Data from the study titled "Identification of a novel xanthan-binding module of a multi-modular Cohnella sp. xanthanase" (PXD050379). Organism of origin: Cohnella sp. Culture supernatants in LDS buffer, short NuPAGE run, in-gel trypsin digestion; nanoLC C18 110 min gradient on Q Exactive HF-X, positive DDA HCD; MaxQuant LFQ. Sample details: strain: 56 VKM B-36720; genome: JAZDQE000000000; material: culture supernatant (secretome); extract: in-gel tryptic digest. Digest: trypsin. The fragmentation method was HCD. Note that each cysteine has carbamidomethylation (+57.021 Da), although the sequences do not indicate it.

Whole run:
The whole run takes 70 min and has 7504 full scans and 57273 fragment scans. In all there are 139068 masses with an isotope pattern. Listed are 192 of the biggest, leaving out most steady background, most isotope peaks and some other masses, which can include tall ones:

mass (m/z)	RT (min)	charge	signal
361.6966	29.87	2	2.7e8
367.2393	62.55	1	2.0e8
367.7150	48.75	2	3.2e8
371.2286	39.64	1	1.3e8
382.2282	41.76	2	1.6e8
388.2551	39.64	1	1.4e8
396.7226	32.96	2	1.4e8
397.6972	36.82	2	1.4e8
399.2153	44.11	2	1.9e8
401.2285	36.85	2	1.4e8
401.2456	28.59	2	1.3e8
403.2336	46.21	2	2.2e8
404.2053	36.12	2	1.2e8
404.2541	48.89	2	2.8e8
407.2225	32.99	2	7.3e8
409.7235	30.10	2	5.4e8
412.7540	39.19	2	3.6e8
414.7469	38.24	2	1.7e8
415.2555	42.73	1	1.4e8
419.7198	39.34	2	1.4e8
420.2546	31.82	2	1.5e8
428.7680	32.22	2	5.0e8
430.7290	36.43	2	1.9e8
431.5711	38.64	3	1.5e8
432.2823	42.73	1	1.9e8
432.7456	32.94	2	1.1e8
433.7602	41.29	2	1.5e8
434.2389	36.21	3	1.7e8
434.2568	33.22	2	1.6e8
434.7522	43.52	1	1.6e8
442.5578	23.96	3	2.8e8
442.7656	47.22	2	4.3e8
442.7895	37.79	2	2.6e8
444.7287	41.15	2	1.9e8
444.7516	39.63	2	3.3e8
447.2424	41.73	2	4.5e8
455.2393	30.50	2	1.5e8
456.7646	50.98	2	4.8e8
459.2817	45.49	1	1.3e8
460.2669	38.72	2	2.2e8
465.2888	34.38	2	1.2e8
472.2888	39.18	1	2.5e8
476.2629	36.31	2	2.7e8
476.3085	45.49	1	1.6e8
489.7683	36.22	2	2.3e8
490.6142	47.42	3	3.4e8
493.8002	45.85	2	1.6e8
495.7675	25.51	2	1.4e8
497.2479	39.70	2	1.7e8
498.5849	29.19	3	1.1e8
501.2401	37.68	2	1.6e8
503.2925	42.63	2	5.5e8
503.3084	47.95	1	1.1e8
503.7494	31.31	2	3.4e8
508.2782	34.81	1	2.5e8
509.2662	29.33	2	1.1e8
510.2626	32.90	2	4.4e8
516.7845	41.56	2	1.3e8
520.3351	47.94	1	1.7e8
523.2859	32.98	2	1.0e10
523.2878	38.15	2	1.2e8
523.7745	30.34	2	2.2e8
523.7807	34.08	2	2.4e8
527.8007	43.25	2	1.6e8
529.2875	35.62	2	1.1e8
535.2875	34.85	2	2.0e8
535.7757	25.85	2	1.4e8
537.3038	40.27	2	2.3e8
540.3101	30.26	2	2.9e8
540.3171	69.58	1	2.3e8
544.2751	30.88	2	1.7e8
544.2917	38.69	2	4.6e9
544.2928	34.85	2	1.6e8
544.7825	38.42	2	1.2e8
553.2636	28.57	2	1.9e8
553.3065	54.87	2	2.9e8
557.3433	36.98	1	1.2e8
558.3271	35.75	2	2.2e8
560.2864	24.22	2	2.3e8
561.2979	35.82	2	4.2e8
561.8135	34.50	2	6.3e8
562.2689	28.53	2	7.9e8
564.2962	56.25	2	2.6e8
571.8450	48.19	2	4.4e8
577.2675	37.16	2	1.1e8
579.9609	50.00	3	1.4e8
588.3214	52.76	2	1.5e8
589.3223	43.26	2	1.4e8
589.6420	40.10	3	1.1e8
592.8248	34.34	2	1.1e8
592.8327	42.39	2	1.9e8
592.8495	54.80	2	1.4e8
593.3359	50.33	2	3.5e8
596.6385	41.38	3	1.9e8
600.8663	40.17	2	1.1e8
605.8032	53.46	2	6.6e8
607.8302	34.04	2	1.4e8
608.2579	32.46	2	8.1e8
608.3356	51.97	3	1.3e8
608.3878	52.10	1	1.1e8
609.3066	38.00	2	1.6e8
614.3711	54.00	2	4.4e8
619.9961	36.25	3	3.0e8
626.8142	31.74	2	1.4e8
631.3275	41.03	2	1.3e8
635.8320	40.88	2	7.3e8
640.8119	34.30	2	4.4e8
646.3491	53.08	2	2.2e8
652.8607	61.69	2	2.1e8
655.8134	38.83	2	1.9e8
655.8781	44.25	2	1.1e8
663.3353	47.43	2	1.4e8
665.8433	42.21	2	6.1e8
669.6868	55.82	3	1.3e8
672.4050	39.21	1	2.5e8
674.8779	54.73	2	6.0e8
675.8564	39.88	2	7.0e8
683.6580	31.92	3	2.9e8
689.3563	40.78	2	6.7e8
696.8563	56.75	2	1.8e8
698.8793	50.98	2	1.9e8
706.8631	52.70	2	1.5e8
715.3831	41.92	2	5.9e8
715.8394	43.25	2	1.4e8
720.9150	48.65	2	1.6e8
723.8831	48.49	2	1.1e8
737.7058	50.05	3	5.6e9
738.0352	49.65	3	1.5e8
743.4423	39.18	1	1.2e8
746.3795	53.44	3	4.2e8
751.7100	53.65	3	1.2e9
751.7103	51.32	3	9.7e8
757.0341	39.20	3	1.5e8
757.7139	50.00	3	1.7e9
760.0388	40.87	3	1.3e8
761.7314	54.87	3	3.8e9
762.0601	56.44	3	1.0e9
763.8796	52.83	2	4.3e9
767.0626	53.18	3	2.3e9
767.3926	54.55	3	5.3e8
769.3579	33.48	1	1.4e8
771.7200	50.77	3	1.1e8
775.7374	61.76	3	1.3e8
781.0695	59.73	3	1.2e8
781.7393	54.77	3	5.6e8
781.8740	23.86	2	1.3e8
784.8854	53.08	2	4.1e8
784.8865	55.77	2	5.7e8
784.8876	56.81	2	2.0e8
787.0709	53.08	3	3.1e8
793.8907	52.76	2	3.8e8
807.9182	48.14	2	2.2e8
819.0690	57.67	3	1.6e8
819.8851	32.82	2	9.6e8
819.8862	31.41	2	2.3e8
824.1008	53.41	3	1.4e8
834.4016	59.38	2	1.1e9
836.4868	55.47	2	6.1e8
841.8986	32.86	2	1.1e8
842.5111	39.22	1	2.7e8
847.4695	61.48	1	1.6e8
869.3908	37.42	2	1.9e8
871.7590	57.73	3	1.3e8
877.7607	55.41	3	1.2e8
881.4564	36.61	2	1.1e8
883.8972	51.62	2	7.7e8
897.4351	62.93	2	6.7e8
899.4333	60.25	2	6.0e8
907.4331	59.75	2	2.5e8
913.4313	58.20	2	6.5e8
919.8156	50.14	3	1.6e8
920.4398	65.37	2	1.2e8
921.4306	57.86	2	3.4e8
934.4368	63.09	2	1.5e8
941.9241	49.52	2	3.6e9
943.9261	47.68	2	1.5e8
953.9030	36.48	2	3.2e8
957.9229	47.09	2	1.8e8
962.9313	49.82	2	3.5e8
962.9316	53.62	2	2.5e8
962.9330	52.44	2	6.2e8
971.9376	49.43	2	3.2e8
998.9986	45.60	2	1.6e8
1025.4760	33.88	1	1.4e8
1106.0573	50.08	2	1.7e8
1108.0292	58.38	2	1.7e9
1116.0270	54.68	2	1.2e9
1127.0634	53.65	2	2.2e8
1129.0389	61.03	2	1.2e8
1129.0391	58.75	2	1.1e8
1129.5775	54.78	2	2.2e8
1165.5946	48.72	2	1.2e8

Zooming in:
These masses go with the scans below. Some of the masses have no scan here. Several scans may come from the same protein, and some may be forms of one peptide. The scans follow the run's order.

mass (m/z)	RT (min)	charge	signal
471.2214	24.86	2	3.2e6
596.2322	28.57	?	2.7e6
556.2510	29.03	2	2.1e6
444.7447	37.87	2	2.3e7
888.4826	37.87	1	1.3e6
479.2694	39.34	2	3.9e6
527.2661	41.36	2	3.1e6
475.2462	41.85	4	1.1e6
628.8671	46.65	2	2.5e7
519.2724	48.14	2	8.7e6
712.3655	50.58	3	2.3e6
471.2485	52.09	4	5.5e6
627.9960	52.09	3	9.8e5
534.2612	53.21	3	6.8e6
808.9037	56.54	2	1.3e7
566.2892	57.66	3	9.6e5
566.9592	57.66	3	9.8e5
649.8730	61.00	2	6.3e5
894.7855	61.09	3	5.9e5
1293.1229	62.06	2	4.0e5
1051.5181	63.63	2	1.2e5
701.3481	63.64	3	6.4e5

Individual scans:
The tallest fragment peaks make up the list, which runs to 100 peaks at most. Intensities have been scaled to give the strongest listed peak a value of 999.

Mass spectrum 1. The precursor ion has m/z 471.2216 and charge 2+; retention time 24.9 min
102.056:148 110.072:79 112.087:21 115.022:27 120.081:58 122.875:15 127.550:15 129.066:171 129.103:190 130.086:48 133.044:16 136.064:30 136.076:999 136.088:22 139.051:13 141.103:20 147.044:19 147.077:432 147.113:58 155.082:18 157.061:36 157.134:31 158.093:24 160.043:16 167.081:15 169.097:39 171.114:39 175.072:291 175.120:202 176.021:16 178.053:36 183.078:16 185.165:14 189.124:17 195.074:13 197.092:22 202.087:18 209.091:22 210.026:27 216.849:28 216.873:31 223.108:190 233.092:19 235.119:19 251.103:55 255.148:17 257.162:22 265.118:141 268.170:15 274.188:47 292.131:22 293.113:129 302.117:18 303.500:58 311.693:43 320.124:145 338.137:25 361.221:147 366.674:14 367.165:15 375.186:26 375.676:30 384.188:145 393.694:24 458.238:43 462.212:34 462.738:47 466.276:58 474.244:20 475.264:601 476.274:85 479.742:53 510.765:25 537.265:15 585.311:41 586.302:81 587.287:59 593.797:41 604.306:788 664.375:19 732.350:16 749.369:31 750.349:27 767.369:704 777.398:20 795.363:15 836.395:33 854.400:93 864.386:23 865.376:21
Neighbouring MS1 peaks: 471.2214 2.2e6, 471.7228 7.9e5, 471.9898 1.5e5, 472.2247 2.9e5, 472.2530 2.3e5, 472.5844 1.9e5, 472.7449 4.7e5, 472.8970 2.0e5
Potential peptides:
#1 SSYENSVR (near certain, 99%)
Identified fragments: imm(E) at 102.056; imm(R-NH3) at 112.087; imm(Y) at 136.076; a2 at 147.077; b2-H2O at 157.061; y1-NH3 at 158.093; b2 at 175.072; y1 at 175.120; internal SY-CO at 223.108; internal SY-H2O at 233.092; internal SY at 251.103; y2-NH3 at 257.162; internal YE-CO at 265.118; y2 at 274.188; internal YE at 293.113; b3-H2O at 320.124; b3 at 338.137; y3 at 361.221; y6-H2O++ at 375.186; y6-NH3++ at 375.676; y6++ at 384.188; y4-NH3 at 458.238; prec-H2O++ at 462.212; y4 at 475.264; y5-H2O at 586.302; y5 at 604.306; y6-NH3 at 750.349; y6 at 767.369; y7-H2O at 836.395; y7 at 854.400

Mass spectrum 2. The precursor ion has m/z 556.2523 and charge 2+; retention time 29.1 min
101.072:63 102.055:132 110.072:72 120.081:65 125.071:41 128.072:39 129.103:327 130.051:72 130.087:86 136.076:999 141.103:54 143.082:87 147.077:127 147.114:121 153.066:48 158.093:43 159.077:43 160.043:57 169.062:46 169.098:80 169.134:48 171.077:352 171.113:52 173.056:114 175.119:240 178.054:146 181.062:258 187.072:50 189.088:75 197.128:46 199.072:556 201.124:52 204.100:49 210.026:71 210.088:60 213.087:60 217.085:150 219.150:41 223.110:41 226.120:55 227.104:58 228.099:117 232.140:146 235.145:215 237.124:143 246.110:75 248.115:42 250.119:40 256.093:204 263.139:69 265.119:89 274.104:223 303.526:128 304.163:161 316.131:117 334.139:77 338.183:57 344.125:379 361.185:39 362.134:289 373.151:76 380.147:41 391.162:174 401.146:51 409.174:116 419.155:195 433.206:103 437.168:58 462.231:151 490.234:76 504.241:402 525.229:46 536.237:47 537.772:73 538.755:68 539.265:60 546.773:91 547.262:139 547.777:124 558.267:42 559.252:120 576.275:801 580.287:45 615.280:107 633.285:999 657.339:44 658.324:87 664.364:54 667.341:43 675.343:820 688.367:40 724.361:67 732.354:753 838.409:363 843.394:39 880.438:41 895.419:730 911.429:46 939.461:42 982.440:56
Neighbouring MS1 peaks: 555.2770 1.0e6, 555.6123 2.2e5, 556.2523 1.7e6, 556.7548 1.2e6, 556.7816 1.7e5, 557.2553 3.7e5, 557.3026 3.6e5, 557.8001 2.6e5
Potential peptides:
#1 (ac)-SSYVEAEER (very likely, 85%)
Identified fragments: a1 at 102.055; b1 at 130.051; imm(Y) at 136.076; y1-NH3 at 158.093; y1 at 175.119; a2 at 189.088; b2-H2O at 199.072; b2 at 217.085; y2 at 304.163; b3-H2O at 362.134; b3 at 380.147; y3 at 433.206; y4 at 504.241; y5-H2O at 615.280; y5 at 633.285; y6 at 732.354; y7 at 895.419; y8 at 982.440

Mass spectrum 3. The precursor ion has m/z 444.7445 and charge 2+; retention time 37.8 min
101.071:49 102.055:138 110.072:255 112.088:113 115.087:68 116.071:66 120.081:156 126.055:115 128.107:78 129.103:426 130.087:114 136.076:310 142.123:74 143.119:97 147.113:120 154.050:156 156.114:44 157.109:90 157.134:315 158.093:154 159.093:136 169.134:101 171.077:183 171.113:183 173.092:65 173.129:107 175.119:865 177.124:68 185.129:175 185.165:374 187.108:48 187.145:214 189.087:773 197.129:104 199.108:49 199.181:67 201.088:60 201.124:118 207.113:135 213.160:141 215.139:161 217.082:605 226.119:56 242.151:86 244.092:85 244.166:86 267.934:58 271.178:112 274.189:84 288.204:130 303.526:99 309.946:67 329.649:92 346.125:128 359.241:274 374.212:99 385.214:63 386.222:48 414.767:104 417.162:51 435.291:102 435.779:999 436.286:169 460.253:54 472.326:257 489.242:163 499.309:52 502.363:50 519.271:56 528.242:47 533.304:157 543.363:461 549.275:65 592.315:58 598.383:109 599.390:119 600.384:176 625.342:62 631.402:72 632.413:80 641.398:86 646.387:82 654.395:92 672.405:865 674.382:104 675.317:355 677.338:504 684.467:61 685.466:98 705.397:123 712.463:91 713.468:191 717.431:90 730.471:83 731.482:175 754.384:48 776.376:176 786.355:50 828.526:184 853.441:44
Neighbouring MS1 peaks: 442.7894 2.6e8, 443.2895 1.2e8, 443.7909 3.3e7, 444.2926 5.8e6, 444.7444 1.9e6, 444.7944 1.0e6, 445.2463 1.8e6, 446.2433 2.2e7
Potential peptides:
#1 SEEALALR (near certain, 99%)
Identified fragments: imm(E) at 102.055; imm(R-NH3) at 112.088; y1-H2O at 157.109; y1-NH3 at 158.093; y1 at 175.119; a2 at 189.087; b2 at 217.082; y2-NH3 at 271.178; y2 at 288.204; b3 at 346.125; y3 at 359.241; b4 at 417.162; y4 at 472.326; y5 at 543.363; y6-H2O at 654.395; y6 at 672.405

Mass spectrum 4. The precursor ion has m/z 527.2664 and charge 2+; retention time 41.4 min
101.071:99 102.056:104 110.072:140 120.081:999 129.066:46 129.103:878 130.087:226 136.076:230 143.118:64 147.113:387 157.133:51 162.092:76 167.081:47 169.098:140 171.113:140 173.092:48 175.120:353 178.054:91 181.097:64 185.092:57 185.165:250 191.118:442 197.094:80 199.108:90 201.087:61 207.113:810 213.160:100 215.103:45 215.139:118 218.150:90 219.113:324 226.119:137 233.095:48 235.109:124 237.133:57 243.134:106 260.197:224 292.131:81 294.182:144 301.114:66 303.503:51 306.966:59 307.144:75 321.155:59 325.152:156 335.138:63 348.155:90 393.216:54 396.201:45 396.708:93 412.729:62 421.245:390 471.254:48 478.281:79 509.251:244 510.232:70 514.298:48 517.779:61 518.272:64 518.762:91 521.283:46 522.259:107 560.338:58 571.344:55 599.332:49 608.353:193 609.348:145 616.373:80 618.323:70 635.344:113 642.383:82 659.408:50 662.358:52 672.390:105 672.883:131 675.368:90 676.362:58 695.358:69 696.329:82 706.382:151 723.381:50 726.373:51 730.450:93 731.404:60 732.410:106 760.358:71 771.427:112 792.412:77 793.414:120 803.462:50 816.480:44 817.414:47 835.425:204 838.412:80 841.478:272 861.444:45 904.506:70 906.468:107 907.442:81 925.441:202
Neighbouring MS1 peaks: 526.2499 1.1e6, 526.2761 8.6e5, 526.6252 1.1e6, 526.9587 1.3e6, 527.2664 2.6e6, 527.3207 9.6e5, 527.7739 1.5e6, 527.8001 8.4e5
Potential peptides:
#1 FAEALEM(ox)VK (very likely, 90%)
Identified fragments: imm(E) at 102.056; imm(F) at 120.081; y1-H2O at 129.103; y1-NH3 at 130.087; y1 at 147.113; a2 at 191.118; b2 at 219.113; b3 at 348.155; y3 at 393.216; y4 at 522.259; y5-CH4SO at 571.344; y5-NH3 at 618.323; y5 at 635.344; y6-CH4SO at 642.383; y6 at 706.382; y7-CH4SO at 771.427; y7-H2O at 817.414; y7 at 835.425; y8 at 906.468

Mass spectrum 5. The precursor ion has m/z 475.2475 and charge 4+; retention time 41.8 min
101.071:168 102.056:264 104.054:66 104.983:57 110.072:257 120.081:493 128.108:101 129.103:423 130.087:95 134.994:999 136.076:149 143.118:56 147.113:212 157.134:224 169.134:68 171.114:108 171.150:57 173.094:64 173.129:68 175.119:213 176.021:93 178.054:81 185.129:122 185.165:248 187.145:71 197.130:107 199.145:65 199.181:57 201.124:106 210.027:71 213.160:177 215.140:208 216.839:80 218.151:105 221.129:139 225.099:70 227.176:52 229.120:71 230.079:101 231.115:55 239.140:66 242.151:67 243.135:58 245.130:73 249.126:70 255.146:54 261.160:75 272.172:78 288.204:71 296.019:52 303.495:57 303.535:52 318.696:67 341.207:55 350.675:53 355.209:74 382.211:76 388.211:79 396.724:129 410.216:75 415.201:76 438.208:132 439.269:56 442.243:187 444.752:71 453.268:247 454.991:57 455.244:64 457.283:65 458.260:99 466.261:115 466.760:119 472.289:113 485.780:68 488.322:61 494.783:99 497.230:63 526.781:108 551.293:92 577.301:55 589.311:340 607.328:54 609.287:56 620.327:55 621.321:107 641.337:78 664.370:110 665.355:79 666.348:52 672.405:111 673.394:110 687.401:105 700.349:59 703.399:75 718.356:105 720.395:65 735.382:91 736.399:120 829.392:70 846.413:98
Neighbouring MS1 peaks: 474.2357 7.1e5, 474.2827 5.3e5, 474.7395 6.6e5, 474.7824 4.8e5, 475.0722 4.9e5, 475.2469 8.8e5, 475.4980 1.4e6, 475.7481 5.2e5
Potential peptides:
#1 GKDHLLQLM(ox)QEFSHAK (near certain, 99%)
Identified fragments: imm(Q) at 101.071; imm(E) at 102.056; imm(M) at 104.054; imm(H) at 110.072; imm(F) at 120.081; y1-H2O at 129.103; y1-NH3 at 130.087; y1 at 147.113; y2-NH3 at 201.124; y2 at 218.151; y6-H2O++ at 350.675; y3 at 355.209; b7-NH3++ at 388.211; b7++ at 396.724; a4 at 410.216; y7-NH3++ at 415.201; b4 at 438.208; y4 at 442.243; b8-NH3++ at 444.752; b8++ at 453.268; y8++ at 497.230; b9++ at 526.781; b5 at 551.293; y5 at 589.311; y10-NH3++ at 609.287; b6 at 664.370; y6-H2O at 700.349; y6 at 718.356; y7-NH3 at 829.392; y7 at 846.413

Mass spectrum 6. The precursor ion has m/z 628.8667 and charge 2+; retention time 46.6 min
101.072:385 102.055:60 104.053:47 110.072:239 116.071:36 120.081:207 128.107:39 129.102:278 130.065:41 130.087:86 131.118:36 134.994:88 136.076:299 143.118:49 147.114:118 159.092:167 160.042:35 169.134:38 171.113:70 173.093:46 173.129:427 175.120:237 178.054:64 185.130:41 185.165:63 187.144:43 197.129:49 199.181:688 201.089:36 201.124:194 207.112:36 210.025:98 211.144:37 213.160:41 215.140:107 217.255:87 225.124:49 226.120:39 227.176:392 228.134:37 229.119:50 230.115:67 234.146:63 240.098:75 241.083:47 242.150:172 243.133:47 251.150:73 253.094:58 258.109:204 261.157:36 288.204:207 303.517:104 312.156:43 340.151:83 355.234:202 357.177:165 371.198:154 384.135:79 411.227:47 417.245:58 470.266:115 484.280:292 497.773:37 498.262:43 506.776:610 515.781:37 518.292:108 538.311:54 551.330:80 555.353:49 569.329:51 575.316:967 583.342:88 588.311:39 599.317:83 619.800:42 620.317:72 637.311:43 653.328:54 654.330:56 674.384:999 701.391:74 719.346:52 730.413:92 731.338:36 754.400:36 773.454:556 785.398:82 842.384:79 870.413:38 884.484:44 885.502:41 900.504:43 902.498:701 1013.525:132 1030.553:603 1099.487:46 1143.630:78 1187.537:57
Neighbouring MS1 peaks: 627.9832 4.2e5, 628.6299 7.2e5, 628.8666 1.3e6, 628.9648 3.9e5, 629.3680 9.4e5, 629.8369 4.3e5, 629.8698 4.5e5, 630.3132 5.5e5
Potential peptides:
#1 ILQEVVGTEIR (near certain, 99%)
Identified fragments: imm(Q) at 101.072; imm(E) at 102.055; y1 at 175.120; a2 at 199.181; internal EV-CO at 201.124; internal EI-CO at 215.140; internal EI-H2O at 225.124; b2 at 227.176; internal EV at 229.119; internal QE-CO at 230.115; internal QE-H2O at 240.098; internal LQ at 242.150; internal EI at 243.133; internal QE at 258.109; y2 at 288.204; b3 at 355.234; internal QEV at 357.177; y3 at 417.245; internal LQEV at 470.266; b4 at 484.280; y9-H2O++ at 506.776; y9++ at 515.781; y4 at 518.292; a5 at 555.353; y5 at 575.316; b5 at 583.342; y6 at 674.384; y7 at 773.454; y8-H2O at 884.484; y8 at 902.498; y9-NH3 at 1013.525; y9 at 1030.553; y10 at 1143.630

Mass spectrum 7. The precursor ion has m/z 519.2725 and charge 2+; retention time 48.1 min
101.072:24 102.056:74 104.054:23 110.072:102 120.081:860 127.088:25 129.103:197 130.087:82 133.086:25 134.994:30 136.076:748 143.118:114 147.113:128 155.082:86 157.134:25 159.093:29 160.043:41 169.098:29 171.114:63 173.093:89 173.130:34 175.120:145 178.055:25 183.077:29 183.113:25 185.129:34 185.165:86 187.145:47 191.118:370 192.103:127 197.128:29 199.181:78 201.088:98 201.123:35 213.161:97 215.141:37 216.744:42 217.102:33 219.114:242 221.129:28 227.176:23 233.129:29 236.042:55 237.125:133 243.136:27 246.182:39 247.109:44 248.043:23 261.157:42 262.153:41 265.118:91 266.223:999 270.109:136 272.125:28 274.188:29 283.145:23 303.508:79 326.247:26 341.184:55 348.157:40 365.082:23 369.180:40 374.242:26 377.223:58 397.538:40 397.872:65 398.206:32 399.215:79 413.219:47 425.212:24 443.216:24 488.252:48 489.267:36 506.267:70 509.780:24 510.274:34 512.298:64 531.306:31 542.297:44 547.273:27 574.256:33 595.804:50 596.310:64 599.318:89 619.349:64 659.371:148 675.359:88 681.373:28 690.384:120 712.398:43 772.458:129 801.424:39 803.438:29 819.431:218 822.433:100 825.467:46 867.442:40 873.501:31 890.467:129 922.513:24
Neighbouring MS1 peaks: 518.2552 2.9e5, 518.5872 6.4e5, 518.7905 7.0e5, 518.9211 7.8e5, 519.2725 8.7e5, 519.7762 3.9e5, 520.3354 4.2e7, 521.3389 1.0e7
Against scan 4, the neutral mass is about 15.99 Da lighter. The peaks in common include that scan's b2, b3 and y1. Shifted by that mass: scan 4's y3 to 377.223, y4 to 506.267, y5 to 619.349, y6 to 690.384, y7 to 819.431.
Potential peptides:
#1 FAEALEMVK (near certain, 99%)
Identified fragments: imm(E) at 102.056; imm(M) at 104.054; imm(F) at 120.081; y1-H2O at 129.103; y1-NH3 at 130.087; y1 at 147.113; a2 at 191.118; b2 at 219.114; y2 at 246.182; internal AEA at 272.125; b3 at 348.157; y3 at 377.223; internal EALE at 443.216; y4-H2O at 488.252; y4 at 506.267; y5 at 619.349; y6 at 690.384; y7-H2O at 801.424; y7 at 819.431; y8 at 890.467

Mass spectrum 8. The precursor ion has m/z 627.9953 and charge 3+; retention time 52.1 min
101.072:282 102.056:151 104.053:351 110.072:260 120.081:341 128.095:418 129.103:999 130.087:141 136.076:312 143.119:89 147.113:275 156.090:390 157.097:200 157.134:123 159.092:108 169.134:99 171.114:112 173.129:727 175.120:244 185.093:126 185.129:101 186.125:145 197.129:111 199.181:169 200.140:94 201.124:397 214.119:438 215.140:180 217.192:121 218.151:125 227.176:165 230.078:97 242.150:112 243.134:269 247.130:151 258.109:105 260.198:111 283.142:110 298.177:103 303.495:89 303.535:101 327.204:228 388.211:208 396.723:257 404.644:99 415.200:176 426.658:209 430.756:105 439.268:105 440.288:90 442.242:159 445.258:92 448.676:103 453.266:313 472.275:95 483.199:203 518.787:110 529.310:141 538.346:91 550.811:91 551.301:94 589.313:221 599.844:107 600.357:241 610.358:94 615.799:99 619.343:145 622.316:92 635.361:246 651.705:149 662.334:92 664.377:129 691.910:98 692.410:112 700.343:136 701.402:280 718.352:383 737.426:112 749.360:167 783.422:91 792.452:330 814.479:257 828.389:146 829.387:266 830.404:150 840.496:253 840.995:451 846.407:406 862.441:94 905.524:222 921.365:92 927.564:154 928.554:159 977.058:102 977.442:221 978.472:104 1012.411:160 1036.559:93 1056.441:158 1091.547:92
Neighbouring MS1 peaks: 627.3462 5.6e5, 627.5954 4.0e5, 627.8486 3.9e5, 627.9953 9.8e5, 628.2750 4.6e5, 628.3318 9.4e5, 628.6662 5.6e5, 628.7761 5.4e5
Against scan 5, this peptide measures about 16.00 Da lighter. Recurring here: scan 5's b7++, b8++, y1, y2, y4, y5, y6 and y7. Shifted by that mass, divided by the ion's charge: scan 5's b9++ to 518.787.
Potential peptides:
#1 GKDHLLQLMQEFSHAK (near certain, 99%)
Identified fragments: imm(Q) at 101.072; imm(E) at 102.056; imm(M) at 104.053; imm(H) at 110.072; imm(F) at 120.081; y1-H2O at 129.103; y1-NH3 at 130.087; y1 at 147.113; b2 at 186.125; y2-H2O at 200.140; y2-NH3 at 201.124; y2 at 218.151; b3-H2O at 283.142; b7-NH3++ at 388.211; b7++ at 396.723; y7-NH3++ at 415.200; y4 at 442.242; b8++ at 453.266; b9++ at 518.787; b5 at 551.301; y5 at 589.313; prec-NH3+++ at 622.316; b6 at 664.377; y6-H2O at 700.343; y6 at 718.352; b7 at 792.452; y7-H2O at 828.389; y7-NH3 at 829.387; y7 at 846.407; b8 at 905.524; y8 at 977.442; b9 at 1036.559

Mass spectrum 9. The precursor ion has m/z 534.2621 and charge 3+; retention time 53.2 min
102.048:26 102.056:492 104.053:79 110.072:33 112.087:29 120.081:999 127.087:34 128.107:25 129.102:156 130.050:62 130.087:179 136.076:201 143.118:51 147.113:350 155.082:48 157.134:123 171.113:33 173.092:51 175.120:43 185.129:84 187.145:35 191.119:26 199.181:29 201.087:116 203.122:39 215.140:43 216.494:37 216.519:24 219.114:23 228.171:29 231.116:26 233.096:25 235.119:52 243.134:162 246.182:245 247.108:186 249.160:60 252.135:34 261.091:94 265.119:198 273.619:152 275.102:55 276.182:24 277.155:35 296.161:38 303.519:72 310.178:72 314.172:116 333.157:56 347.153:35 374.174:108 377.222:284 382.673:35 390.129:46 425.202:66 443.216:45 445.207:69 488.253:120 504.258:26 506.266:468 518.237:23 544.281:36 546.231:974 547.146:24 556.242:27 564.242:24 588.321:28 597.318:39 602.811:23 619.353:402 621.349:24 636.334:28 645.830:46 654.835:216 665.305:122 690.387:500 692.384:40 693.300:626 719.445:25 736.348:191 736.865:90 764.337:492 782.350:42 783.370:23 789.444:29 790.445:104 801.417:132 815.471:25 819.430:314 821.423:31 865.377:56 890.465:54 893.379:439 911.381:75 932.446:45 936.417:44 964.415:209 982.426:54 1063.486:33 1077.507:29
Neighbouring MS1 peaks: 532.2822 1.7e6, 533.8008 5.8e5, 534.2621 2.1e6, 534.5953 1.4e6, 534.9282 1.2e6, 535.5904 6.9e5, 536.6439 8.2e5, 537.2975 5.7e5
Against scan 7, this peptide measures about 563.23 Da heavier. The peaks in common include that scan's y1, y2, y3, y4, y5, y6, y7 and y8. Moved by the same mass: that scan's b2 to 782.350 (b6 here).
Potential peptides:
#1 EYDRFAEALEMVK (near certain, 99%)
Identified fragments: a1 at 102.056; imm(M) at 104.053; imm(R-NH3) at 112.087; imm(F) at 120.081; y1-H2O at 129.102; y1-NH3 at 130.087; imm(Y) at 136.076; y1 at 147.113; internal AL-CO at 157.134; internal AE-CO at 173.092; internal AL at 185.129; internal FA-CO at 191.119; internal AE at 201.087; internal MV-CO at 203.122; internal LE-CO at 215.140; internal FA at 219.114; y2-H2O at 228.171; internal MV at 231.116; internal EM-CO at 233.096; internal LE at 243.134; y2 at 246.182; internal EM at 261.091; a2 at 265.119; b4-H2O++ at 273.619; b2-H2O at 275.102; internal EAL-H2O at 296.161; y5++ at 310.178; internal EAL at 314.172; b5-H2O++ at 347.153; internal LEM at 374.174; y3 at 377.222; b6-H2O++ at 382.673; b3-H2O at 390.129; internal EALE at 443.216; y4-H2O at 488.253; internal RFAE at 504.258; y4 at 506.266; b4-H2O at 546.231; b4 at 564.242; y10-H2O++ at 588.321; y10++ at 597.318; y5 at 619.353; y11-H2O++ at 645.830; y11++ at 654.835; y6 at 690.387; b5-H2O at 693.300; b6-H2O at 764.337; b6 at 782.350; y7-H2O at 801.417; y7 at 819.430; y8 at 890.465; b7-H2O at 893.379; b8-H2O at 964.415; b8 at 982.426; b9-H2O at 1077.507

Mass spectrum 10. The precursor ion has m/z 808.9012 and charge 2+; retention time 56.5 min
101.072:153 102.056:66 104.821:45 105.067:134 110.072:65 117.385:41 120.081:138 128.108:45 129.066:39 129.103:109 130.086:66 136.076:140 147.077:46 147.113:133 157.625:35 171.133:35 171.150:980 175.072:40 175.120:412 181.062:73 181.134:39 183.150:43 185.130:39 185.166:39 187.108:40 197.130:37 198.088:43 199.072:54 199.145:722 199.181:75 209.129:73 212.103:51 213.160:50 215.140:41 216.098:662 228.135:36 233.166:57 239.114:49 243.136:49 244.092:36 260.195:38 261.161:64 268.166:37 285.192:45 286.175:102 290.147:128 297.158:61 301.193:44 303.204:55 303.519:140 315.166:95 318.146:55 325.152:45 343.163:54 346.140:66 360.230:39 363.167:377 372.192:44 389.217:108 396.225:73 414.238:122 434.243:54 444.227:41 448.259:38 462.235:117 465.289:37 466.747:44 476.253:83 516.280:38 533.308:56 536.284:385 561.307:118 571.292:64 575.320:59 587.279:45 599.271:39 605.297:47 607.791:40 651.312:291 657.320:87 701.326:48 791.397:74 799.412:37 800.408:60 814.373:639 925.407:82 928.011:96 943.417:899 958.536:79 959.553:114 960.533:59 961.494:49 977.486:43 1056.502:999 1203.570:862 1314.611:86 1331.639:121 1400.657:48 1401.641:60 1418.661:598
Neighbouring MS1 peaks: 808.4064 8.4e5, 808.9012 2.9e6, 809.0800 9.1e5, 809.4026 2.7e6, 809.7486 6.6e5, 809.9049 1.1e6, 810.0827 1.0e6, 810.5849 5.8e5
Potential peptides:
#1 VVSQFLEYDFVDR (near certain, 99%)
Identified fragments: imm(Q) at 101.072; imm(E) at 102.056; imm(F) at 120.081; imm(Y) at 136.076; a2 at 171.150; y1 at 175.120; b2-H2O at 181.134; internal VS at 187.108; internal SQ-H2O at 198.088; b2 at 199.145; internal LE-CO at 215.140; internal SQ at 216.098; internal FL-CO at 233.166; internal LE at 243.136; internal FL at 261.161; b3-H2O at 268.166; b3 at 286.175; y2 at 290.147; internal VSQ-H2O at 297.158; internal VSQ at 315.166; internal SQF at 363.167; y3-NH3 at 372.192; y3 at 389.217; b4-H2O at 396.225; b4 at 414.238; internal VSQF at 462.235; internal SQFL at 476.253; a5 at 533.308; y4 at 536.284; b5 at 561.307; y5 at 651.312; y10-H2O++ at 657.320; y11-NH3++ at 701.326; y6 at 814.373; y7-H2O at 925.407; y7 at 943.417; y8 at 1056.502; y9 at 1203.570; y10-NH3 at 1314.611; y10 at 1331.639; y11-H2O at 1400.657; y11-NH3 at 1401.641; y11 at 1418.661

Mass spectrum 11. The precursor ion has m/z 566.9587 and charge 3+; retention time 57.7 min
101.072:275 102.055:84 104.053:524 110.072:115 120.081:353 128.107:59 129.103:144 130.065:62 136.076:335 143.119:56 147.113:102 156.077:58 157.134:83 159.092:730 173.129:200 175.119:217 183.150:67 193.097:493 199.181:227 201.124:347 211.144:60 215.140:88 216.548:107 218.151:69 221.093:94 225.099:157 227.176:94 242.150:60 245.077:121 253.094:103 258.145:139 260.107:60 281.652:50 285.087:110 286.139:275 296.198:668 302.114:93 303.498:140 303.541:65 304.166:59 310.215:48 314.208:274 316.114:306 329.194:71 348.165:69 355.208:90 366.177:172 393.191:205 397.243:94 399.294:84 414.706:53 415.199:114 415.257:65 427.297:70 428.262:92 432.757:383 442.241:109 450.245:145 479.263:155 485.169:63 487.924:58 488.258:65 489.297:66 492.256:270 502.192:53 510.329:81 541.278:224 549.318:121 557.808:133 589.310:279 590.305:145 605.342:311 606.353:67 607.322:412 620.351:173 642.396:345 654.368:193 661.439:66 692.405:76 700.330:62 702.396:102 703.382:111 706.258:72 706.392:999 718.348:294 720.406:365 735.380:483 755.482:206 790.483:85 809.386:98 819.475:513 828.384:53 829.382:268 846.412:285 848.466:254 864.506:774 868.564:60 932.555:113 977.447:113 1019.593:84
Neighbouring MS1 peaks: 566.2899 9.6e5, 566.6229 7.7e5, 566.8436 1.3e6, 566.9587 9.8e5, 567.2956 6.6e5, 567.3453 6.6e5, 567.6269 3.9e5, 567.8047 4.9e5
Potential peptides:
#1 DHLLQLMQEFSHAK at M+2 (near certain, 99%)
Identified fragments: imm(Q) at 101.072; imm(E) at 102.055; imm(M) at 104.053; imm(H) at 110.072; imm(F) at 120.081; y1-H2O at 129.103; y1 at 147.113; y2-NH3 at 201.124; y2 at 218.151; a2 at 225.099; b2 at 253.094; b5++ at 304.166; b3-H2O at 348.165; y3 at 355.208; b3 at 366.177; y7-H2O++ at 414.706; y7-NH3++ at 415.199; y4 at 442.241; b4 at 479.263; y5 at 589.310; b5 at 607.322; b6-H2O at 702.396; b6-NH3 at 703.382; y6 at 718.348; b6 at 720.406; y7-NH3 at 829.382; y7 at 846.412; y8 at 977.447

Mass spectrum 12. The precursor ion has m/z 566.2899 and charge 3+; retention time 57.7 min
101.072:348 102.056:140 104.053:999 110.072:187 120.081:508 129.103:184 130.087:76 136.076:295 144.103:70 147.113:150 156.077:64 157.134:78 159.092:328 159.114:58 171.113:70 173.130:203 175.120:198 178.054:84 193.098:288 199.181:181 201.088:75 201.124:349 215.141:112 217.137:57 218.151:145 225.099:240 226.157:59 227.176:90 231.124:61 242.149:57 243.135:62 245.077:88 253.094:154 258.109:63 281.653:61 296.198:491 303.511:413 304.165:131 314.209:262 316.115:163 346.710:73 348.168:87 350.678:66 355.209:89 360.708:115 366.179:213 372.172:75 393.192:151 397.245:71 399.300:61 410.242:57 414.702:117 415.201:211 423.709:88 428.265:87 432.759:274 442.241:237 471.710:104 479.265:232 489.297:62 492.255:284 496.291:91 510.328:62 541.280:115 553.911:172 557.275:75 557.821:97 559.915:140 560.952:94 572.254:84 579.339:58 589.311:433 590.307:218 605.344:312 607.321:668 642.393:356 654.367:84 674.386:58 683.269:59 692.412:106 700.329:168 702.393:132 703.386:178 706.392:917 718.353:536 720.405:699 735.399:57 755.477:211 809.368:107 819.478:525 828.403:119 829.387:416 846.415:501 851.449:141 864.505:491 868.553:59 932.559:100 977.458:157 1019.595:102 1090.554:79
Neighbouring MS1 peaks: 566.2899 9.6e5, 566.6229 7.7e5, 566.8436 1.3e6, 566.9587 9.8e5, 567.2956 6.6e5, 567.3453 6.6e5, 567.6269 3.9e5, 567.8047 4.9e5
Compared with scan 8, the neutral mass is about 185.12 Da lighter. Shared peaks include that scan's y1, y2, y4, y5, y6, y7 and y8. Moved by the same mass, divided by the ion's charge: scan 8's b5 to 366.179 (b3 here), b6 to 479.265 (b4 here), b7 to 607.321 (b5 here), b7++ to 304.165 (b5++ here), b8 to 720.405 (b6 here).
Potential peptides:
#1 DHLLQLMQEFSHAK (near certain, 99%)
Identified fragments: imm(Q) at 101.072; imm(E) at 102.056; imm(M) at 104.053; imm(H) at 110.072; imm(F) at 120.081; y1-H2O at 129.103; y1-NH3 at 130.087; y1 at 147.113; internal LL-CO at 199.181; y2-NH3 at 201.124; y2 at 218.151; a2 at 225.099; internal LL at 227.176; internal LQ at 242.149; b2 at 253.094; internal QE at 258.109; b5++ at 304.165; b3-H2O at 348.168; y6-H2O++ at 350.678; y3 at 355.209; b6++ at 360.708; b3 at 366.179; y7-H2O++ at 414.702; y7-NH3++ at 415.201; y7++ at 423.709; y4 at 442.241; b4 at 479.265; y5 at 589.311; b5 at 607.321; a6 at 692.412; b6-H2O at 702.393; b6-NH3 at 703.386; y6 at 718.353; b6 at 720.405; y7-H2O at 828.403; y7-NH3 at 829.387; y7 at 846.415; b7 at 851.449; y8 at 977.458; y9 at 1090.554

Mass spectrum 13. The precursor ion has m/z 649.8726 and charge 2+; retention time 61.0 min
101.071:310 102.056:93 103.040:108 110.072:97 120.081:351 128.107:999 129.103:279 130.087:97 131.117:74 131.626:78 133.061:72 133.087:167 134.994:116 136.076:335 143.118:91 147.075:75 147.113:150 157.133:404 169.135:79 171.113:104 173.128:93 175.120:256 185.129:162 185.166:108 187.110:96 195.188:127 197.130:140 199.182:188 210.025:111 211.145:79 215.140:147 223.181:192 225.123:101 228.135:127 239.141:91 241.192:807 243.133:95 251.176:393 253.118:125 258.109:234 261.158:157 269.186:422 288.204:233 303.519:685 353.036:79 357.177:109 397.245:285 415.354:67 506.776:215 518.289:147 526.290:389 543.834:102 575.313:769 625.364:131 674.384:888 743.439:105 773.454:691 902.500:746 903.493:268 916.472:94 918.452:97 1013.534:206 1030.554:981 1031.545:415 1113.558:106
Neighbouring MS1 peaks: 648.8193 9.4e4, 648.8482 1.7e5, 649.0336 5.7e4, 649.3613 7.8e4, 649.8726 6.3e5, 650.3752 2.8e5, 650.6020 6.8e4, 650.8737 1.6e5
Relative to scan 6, this peptide measures about 42.01 Da heavier. Shared peaks include scan 6's y1, y2, y4, y5, y6, y7, y8 and y9. Shifted by that mass: scan 6's b2 to 269.186, b3 to 397.245, b4 to 526.290, b5 to 625.364.
Potential peptides:
#1 (ac)-ILQEVVGTEIR (very likely, 85%)
Identified fragments: imm(Q) at 101.071; imm(E) at 102.056; a1 at 128.107; y1 at 175.120; internal EI-CO at 215.140; internal EI-H2O at 225.123; a2 at 241.192; internal EI at 243.133; b2-H2O at 251.176; internal QE at 258.109; b2 at 269.186; y2 at 288.204; internal QEV at 357.177; b3 at 397.245; y9-H2O++ at 506.776; y4 at 518.289; b4 at 526.290; y5 at 575.313; b5 at 625.364; y6 at 674.384; y7 at 773.454; y8 at 902.500; y9-NH3 at 1013.534; y9 at 1030.554

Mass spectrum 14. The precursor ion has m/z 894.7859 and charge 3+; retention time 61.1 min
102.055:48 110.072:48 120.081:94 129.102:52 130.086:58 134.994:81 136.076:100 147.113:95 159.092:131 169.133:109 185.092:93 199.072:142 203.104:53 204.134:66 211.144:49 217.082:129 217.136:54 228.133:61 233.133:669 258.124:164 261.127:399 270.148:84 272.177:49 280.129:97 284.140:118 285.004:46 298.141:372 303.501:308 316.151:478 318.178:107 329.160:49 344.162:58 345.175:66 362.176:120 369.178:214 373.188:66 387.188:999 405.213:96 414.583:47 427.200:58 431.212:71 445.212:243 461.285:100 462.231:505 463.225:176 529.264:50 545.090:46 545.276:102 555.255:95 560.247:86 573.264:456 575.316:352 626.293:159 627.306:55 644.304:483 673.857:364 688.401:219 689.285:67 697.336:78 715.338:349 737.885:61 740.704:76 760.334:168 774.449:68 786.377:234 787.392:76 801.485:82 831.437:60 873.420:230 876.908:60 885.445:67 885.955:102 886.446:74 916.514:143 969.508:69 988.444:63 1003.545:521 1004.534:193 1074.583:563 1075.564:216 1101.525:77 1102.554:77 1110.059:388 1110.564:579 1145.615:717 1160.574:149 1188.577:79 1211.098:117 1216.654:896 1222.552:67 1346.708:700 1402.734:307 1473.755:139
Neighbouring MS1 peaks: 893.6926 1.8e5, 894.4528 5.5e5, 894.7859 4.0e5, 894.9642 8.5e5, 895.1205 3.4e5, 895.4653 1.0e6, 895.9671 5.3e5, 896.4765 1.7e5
Potential peptides:
#1 M(ox)ITTPWFEEAIPFQEAAEIGTRK at M+1 (very likely, 90%)
Identified fragments: imm(E) at 102.055; imm(F) at 120.081; y1-H2O at 129.102; y1-NH3 at 130.086; y1 at 147.113; imm(W) at 159.092; a2 at 233.133; b2 at 261.127; b3-H2O at 344.162; b3 at 362.176; internal PFQ at 373.188; internal PWF at 431.212; b4-H2O at 445.212; y4 at 461.285; b4 at 463.225; internal PWFE at 560.247; internal PFQEA at 573.264; internal PFQEAA at 644.304; y12++ at 673.857; internal PWFEEA at 760.334; y7 at 774.449; y16-H2O++ at 885.955; y16-NH3++ at 886.446; y19++ at 1110.059; y19++ isotope at 1110.564; y20++ at 1160.574; y21++ at 1211.098; b10 at 1222.552; y12 at 1346.708

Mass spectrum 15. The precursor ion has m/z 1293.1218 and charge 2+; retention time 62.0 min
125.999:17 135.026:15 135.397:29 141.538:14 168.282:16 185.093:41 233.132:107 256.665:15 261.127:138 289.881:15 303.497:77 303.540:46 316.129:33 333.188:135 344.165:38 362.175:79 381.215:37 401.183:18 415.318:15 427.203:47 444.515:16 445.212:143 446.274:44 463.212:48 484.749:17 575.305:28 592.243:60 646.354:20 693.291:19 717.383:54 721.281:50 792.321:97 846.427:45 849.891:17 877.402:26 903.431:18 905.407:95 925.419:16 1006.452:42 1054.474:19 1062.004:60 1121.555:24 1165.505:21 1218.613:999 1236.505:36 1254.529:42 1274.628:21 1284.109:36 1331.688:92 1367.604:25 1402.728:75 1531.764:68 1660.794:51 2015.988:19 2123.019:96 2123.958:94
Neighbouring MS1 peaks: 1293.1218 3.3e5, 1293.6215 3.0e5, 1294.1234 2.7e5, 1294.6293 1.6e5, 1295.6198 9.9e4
Potential peptides:
#1 M(ox)ITTPW(diox)FEEAIPFQEAAEIGTR (very likely, 85%)
Identified fragments: a2 at 233.132; b2 at 261.127; internal PW(diox) at 316.129; y3 at 333.188; b3-H2O at 344.165; b3 at 362.175; b4-H2O at 445.212; y4 at 446.274; y5 at 575.305; internal PW(diox)FE at 592.243; y6 at 646.354; y7 at 717.383; internal PW(diox)FEE at 721.281; internal PW(diox)FEEA at 792.321; y8 at 846.427; b7 at 925.419; b8 at 1054.474; y18++ at 1062.004; y10 at 1121.555; b9-H2O at 1165.505; y11 at 1218.613; b10-H2O at 1236.505; b10 at 1254.529; prec-H2O++ at 1284.109; y12 at 1331.688; b11 at 1367.604; y13 at 1402.728; y14 at 1531.764; y15 at 1660.794; y18 at 2123.019

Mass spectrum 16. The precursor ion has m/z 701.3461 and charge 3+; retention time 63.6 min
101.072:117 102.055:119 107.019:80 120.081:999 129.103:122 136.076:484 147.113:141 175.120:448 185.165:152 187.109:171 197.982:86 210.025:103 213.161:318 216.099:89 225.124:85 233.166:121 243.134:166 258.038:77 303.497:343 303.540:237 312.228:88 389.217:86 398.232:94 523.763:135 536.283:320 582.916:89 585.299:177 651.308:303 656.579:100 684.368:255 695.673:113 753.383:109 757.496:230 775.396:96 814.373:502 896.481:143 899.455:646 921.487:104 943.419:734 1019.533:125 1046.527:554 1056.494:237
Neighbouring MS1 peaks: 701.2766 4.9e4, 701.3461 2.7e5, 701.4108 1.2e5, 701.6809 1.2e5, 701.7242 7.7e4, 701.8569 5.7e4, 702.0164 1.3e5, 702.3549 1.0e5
Relative to scan 10, this peptide measures about 485.23 Da heavier. The peaks in common include scan 10's y1, y3, y4, y5, y6, y7 and y8. Shifted by that mass: that scan's b2 to 684.368 (b6 here), b4 to 899.455 (b8 here), b5 to 1046.527 (b9 here).
Potential peptides:
#1 DVDRVVSQFLEYDFVDR (near certain, 99%)
Identified fragments: imm(Q) at 101.072; imm(E) at 102.055; imm(F) at 120.081; imm(Y) at 136.076; y1 at 175.120; a2 at 187.109; internal SQ at 216.099; internal LE-H2O at 225.124; internal LE at 243.134; y3 at 389.217; b9++ at 523.763; y4 at 536.283; b5 at 585.299; y5 at 651.308; b6 at 684.368; prec-NH3+++ at 695.673; b7-H2O at 753.383; y6 at 814.373; b8 at 899.455; y7 at 943.419; b9 at 1046.527; y8 at 1056.494

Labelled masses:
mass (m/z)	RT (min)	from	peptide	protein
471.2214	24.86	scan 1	SSYENSVR	spoIVA
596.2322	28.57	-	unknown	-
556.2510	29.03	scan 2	(ac)-SSYVEAEER	spoIVA
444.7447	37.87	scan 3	SEEALALR	spoIVA
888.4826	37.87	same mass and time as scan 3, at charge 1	SEEALALR	spoIVA
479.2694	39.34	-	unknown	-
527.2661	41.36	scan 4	FAEALEM(ox)VK	spoIVA
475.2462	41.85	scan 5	GKDHLLQLM(ox)QEFSHAK	spoIVA
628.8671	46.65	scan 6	ILQEVVGTEIR	spoIVA
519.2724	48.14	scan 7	FAEALEMVK	spoIVA
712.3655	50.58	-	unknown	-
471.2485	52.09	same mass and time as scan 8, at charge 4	GKDHLLQLMQEFSHAK	spoIVA
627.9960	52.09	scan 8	GKDHLLQLMQEFSHAK	spoIVA
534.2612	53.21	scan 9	EYDRFAEALEMVK	spoIVA
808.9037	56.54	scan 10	VVSQFLEYDFVDR	spoIVA
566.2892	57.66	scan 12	DHLLQLMQEFSHAK	spoIVA
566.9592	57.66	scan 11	DHLLQLMQEFSHAK at M+2	spoIVA
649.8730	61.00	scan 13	(ac)-ILQEVVGTEIR	spoIVA
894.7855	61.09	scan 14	M(ox)ITTPWFEEAIPFQEAAEIGTRK at M+1	spoIVA
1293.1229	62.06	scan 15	M(ox)ITTPW(diox)FEEAIPFQEAAEIGTR	spoIVA
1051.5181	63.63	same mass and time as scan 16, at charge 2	DVDRVVSQFLEYDFVDR	spoIVA
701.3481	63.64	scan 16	DVDRVVSQFLEYDFVDR	spoIVA

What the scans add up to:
- Scans 1, 2, 3, 4, 5, 6, 7, 8, 9, 10, 11, 12, 13, 14, 15 and 16: 12 peptides of Stage IV sporulation protein A (spoIVA, A0ABT6TF68, Cohnella hashimotonis). These scans cover residues 117-139, 163-171, 194-201, 260-267, 278-294, 321-347 and 349-361 of its 492 residues.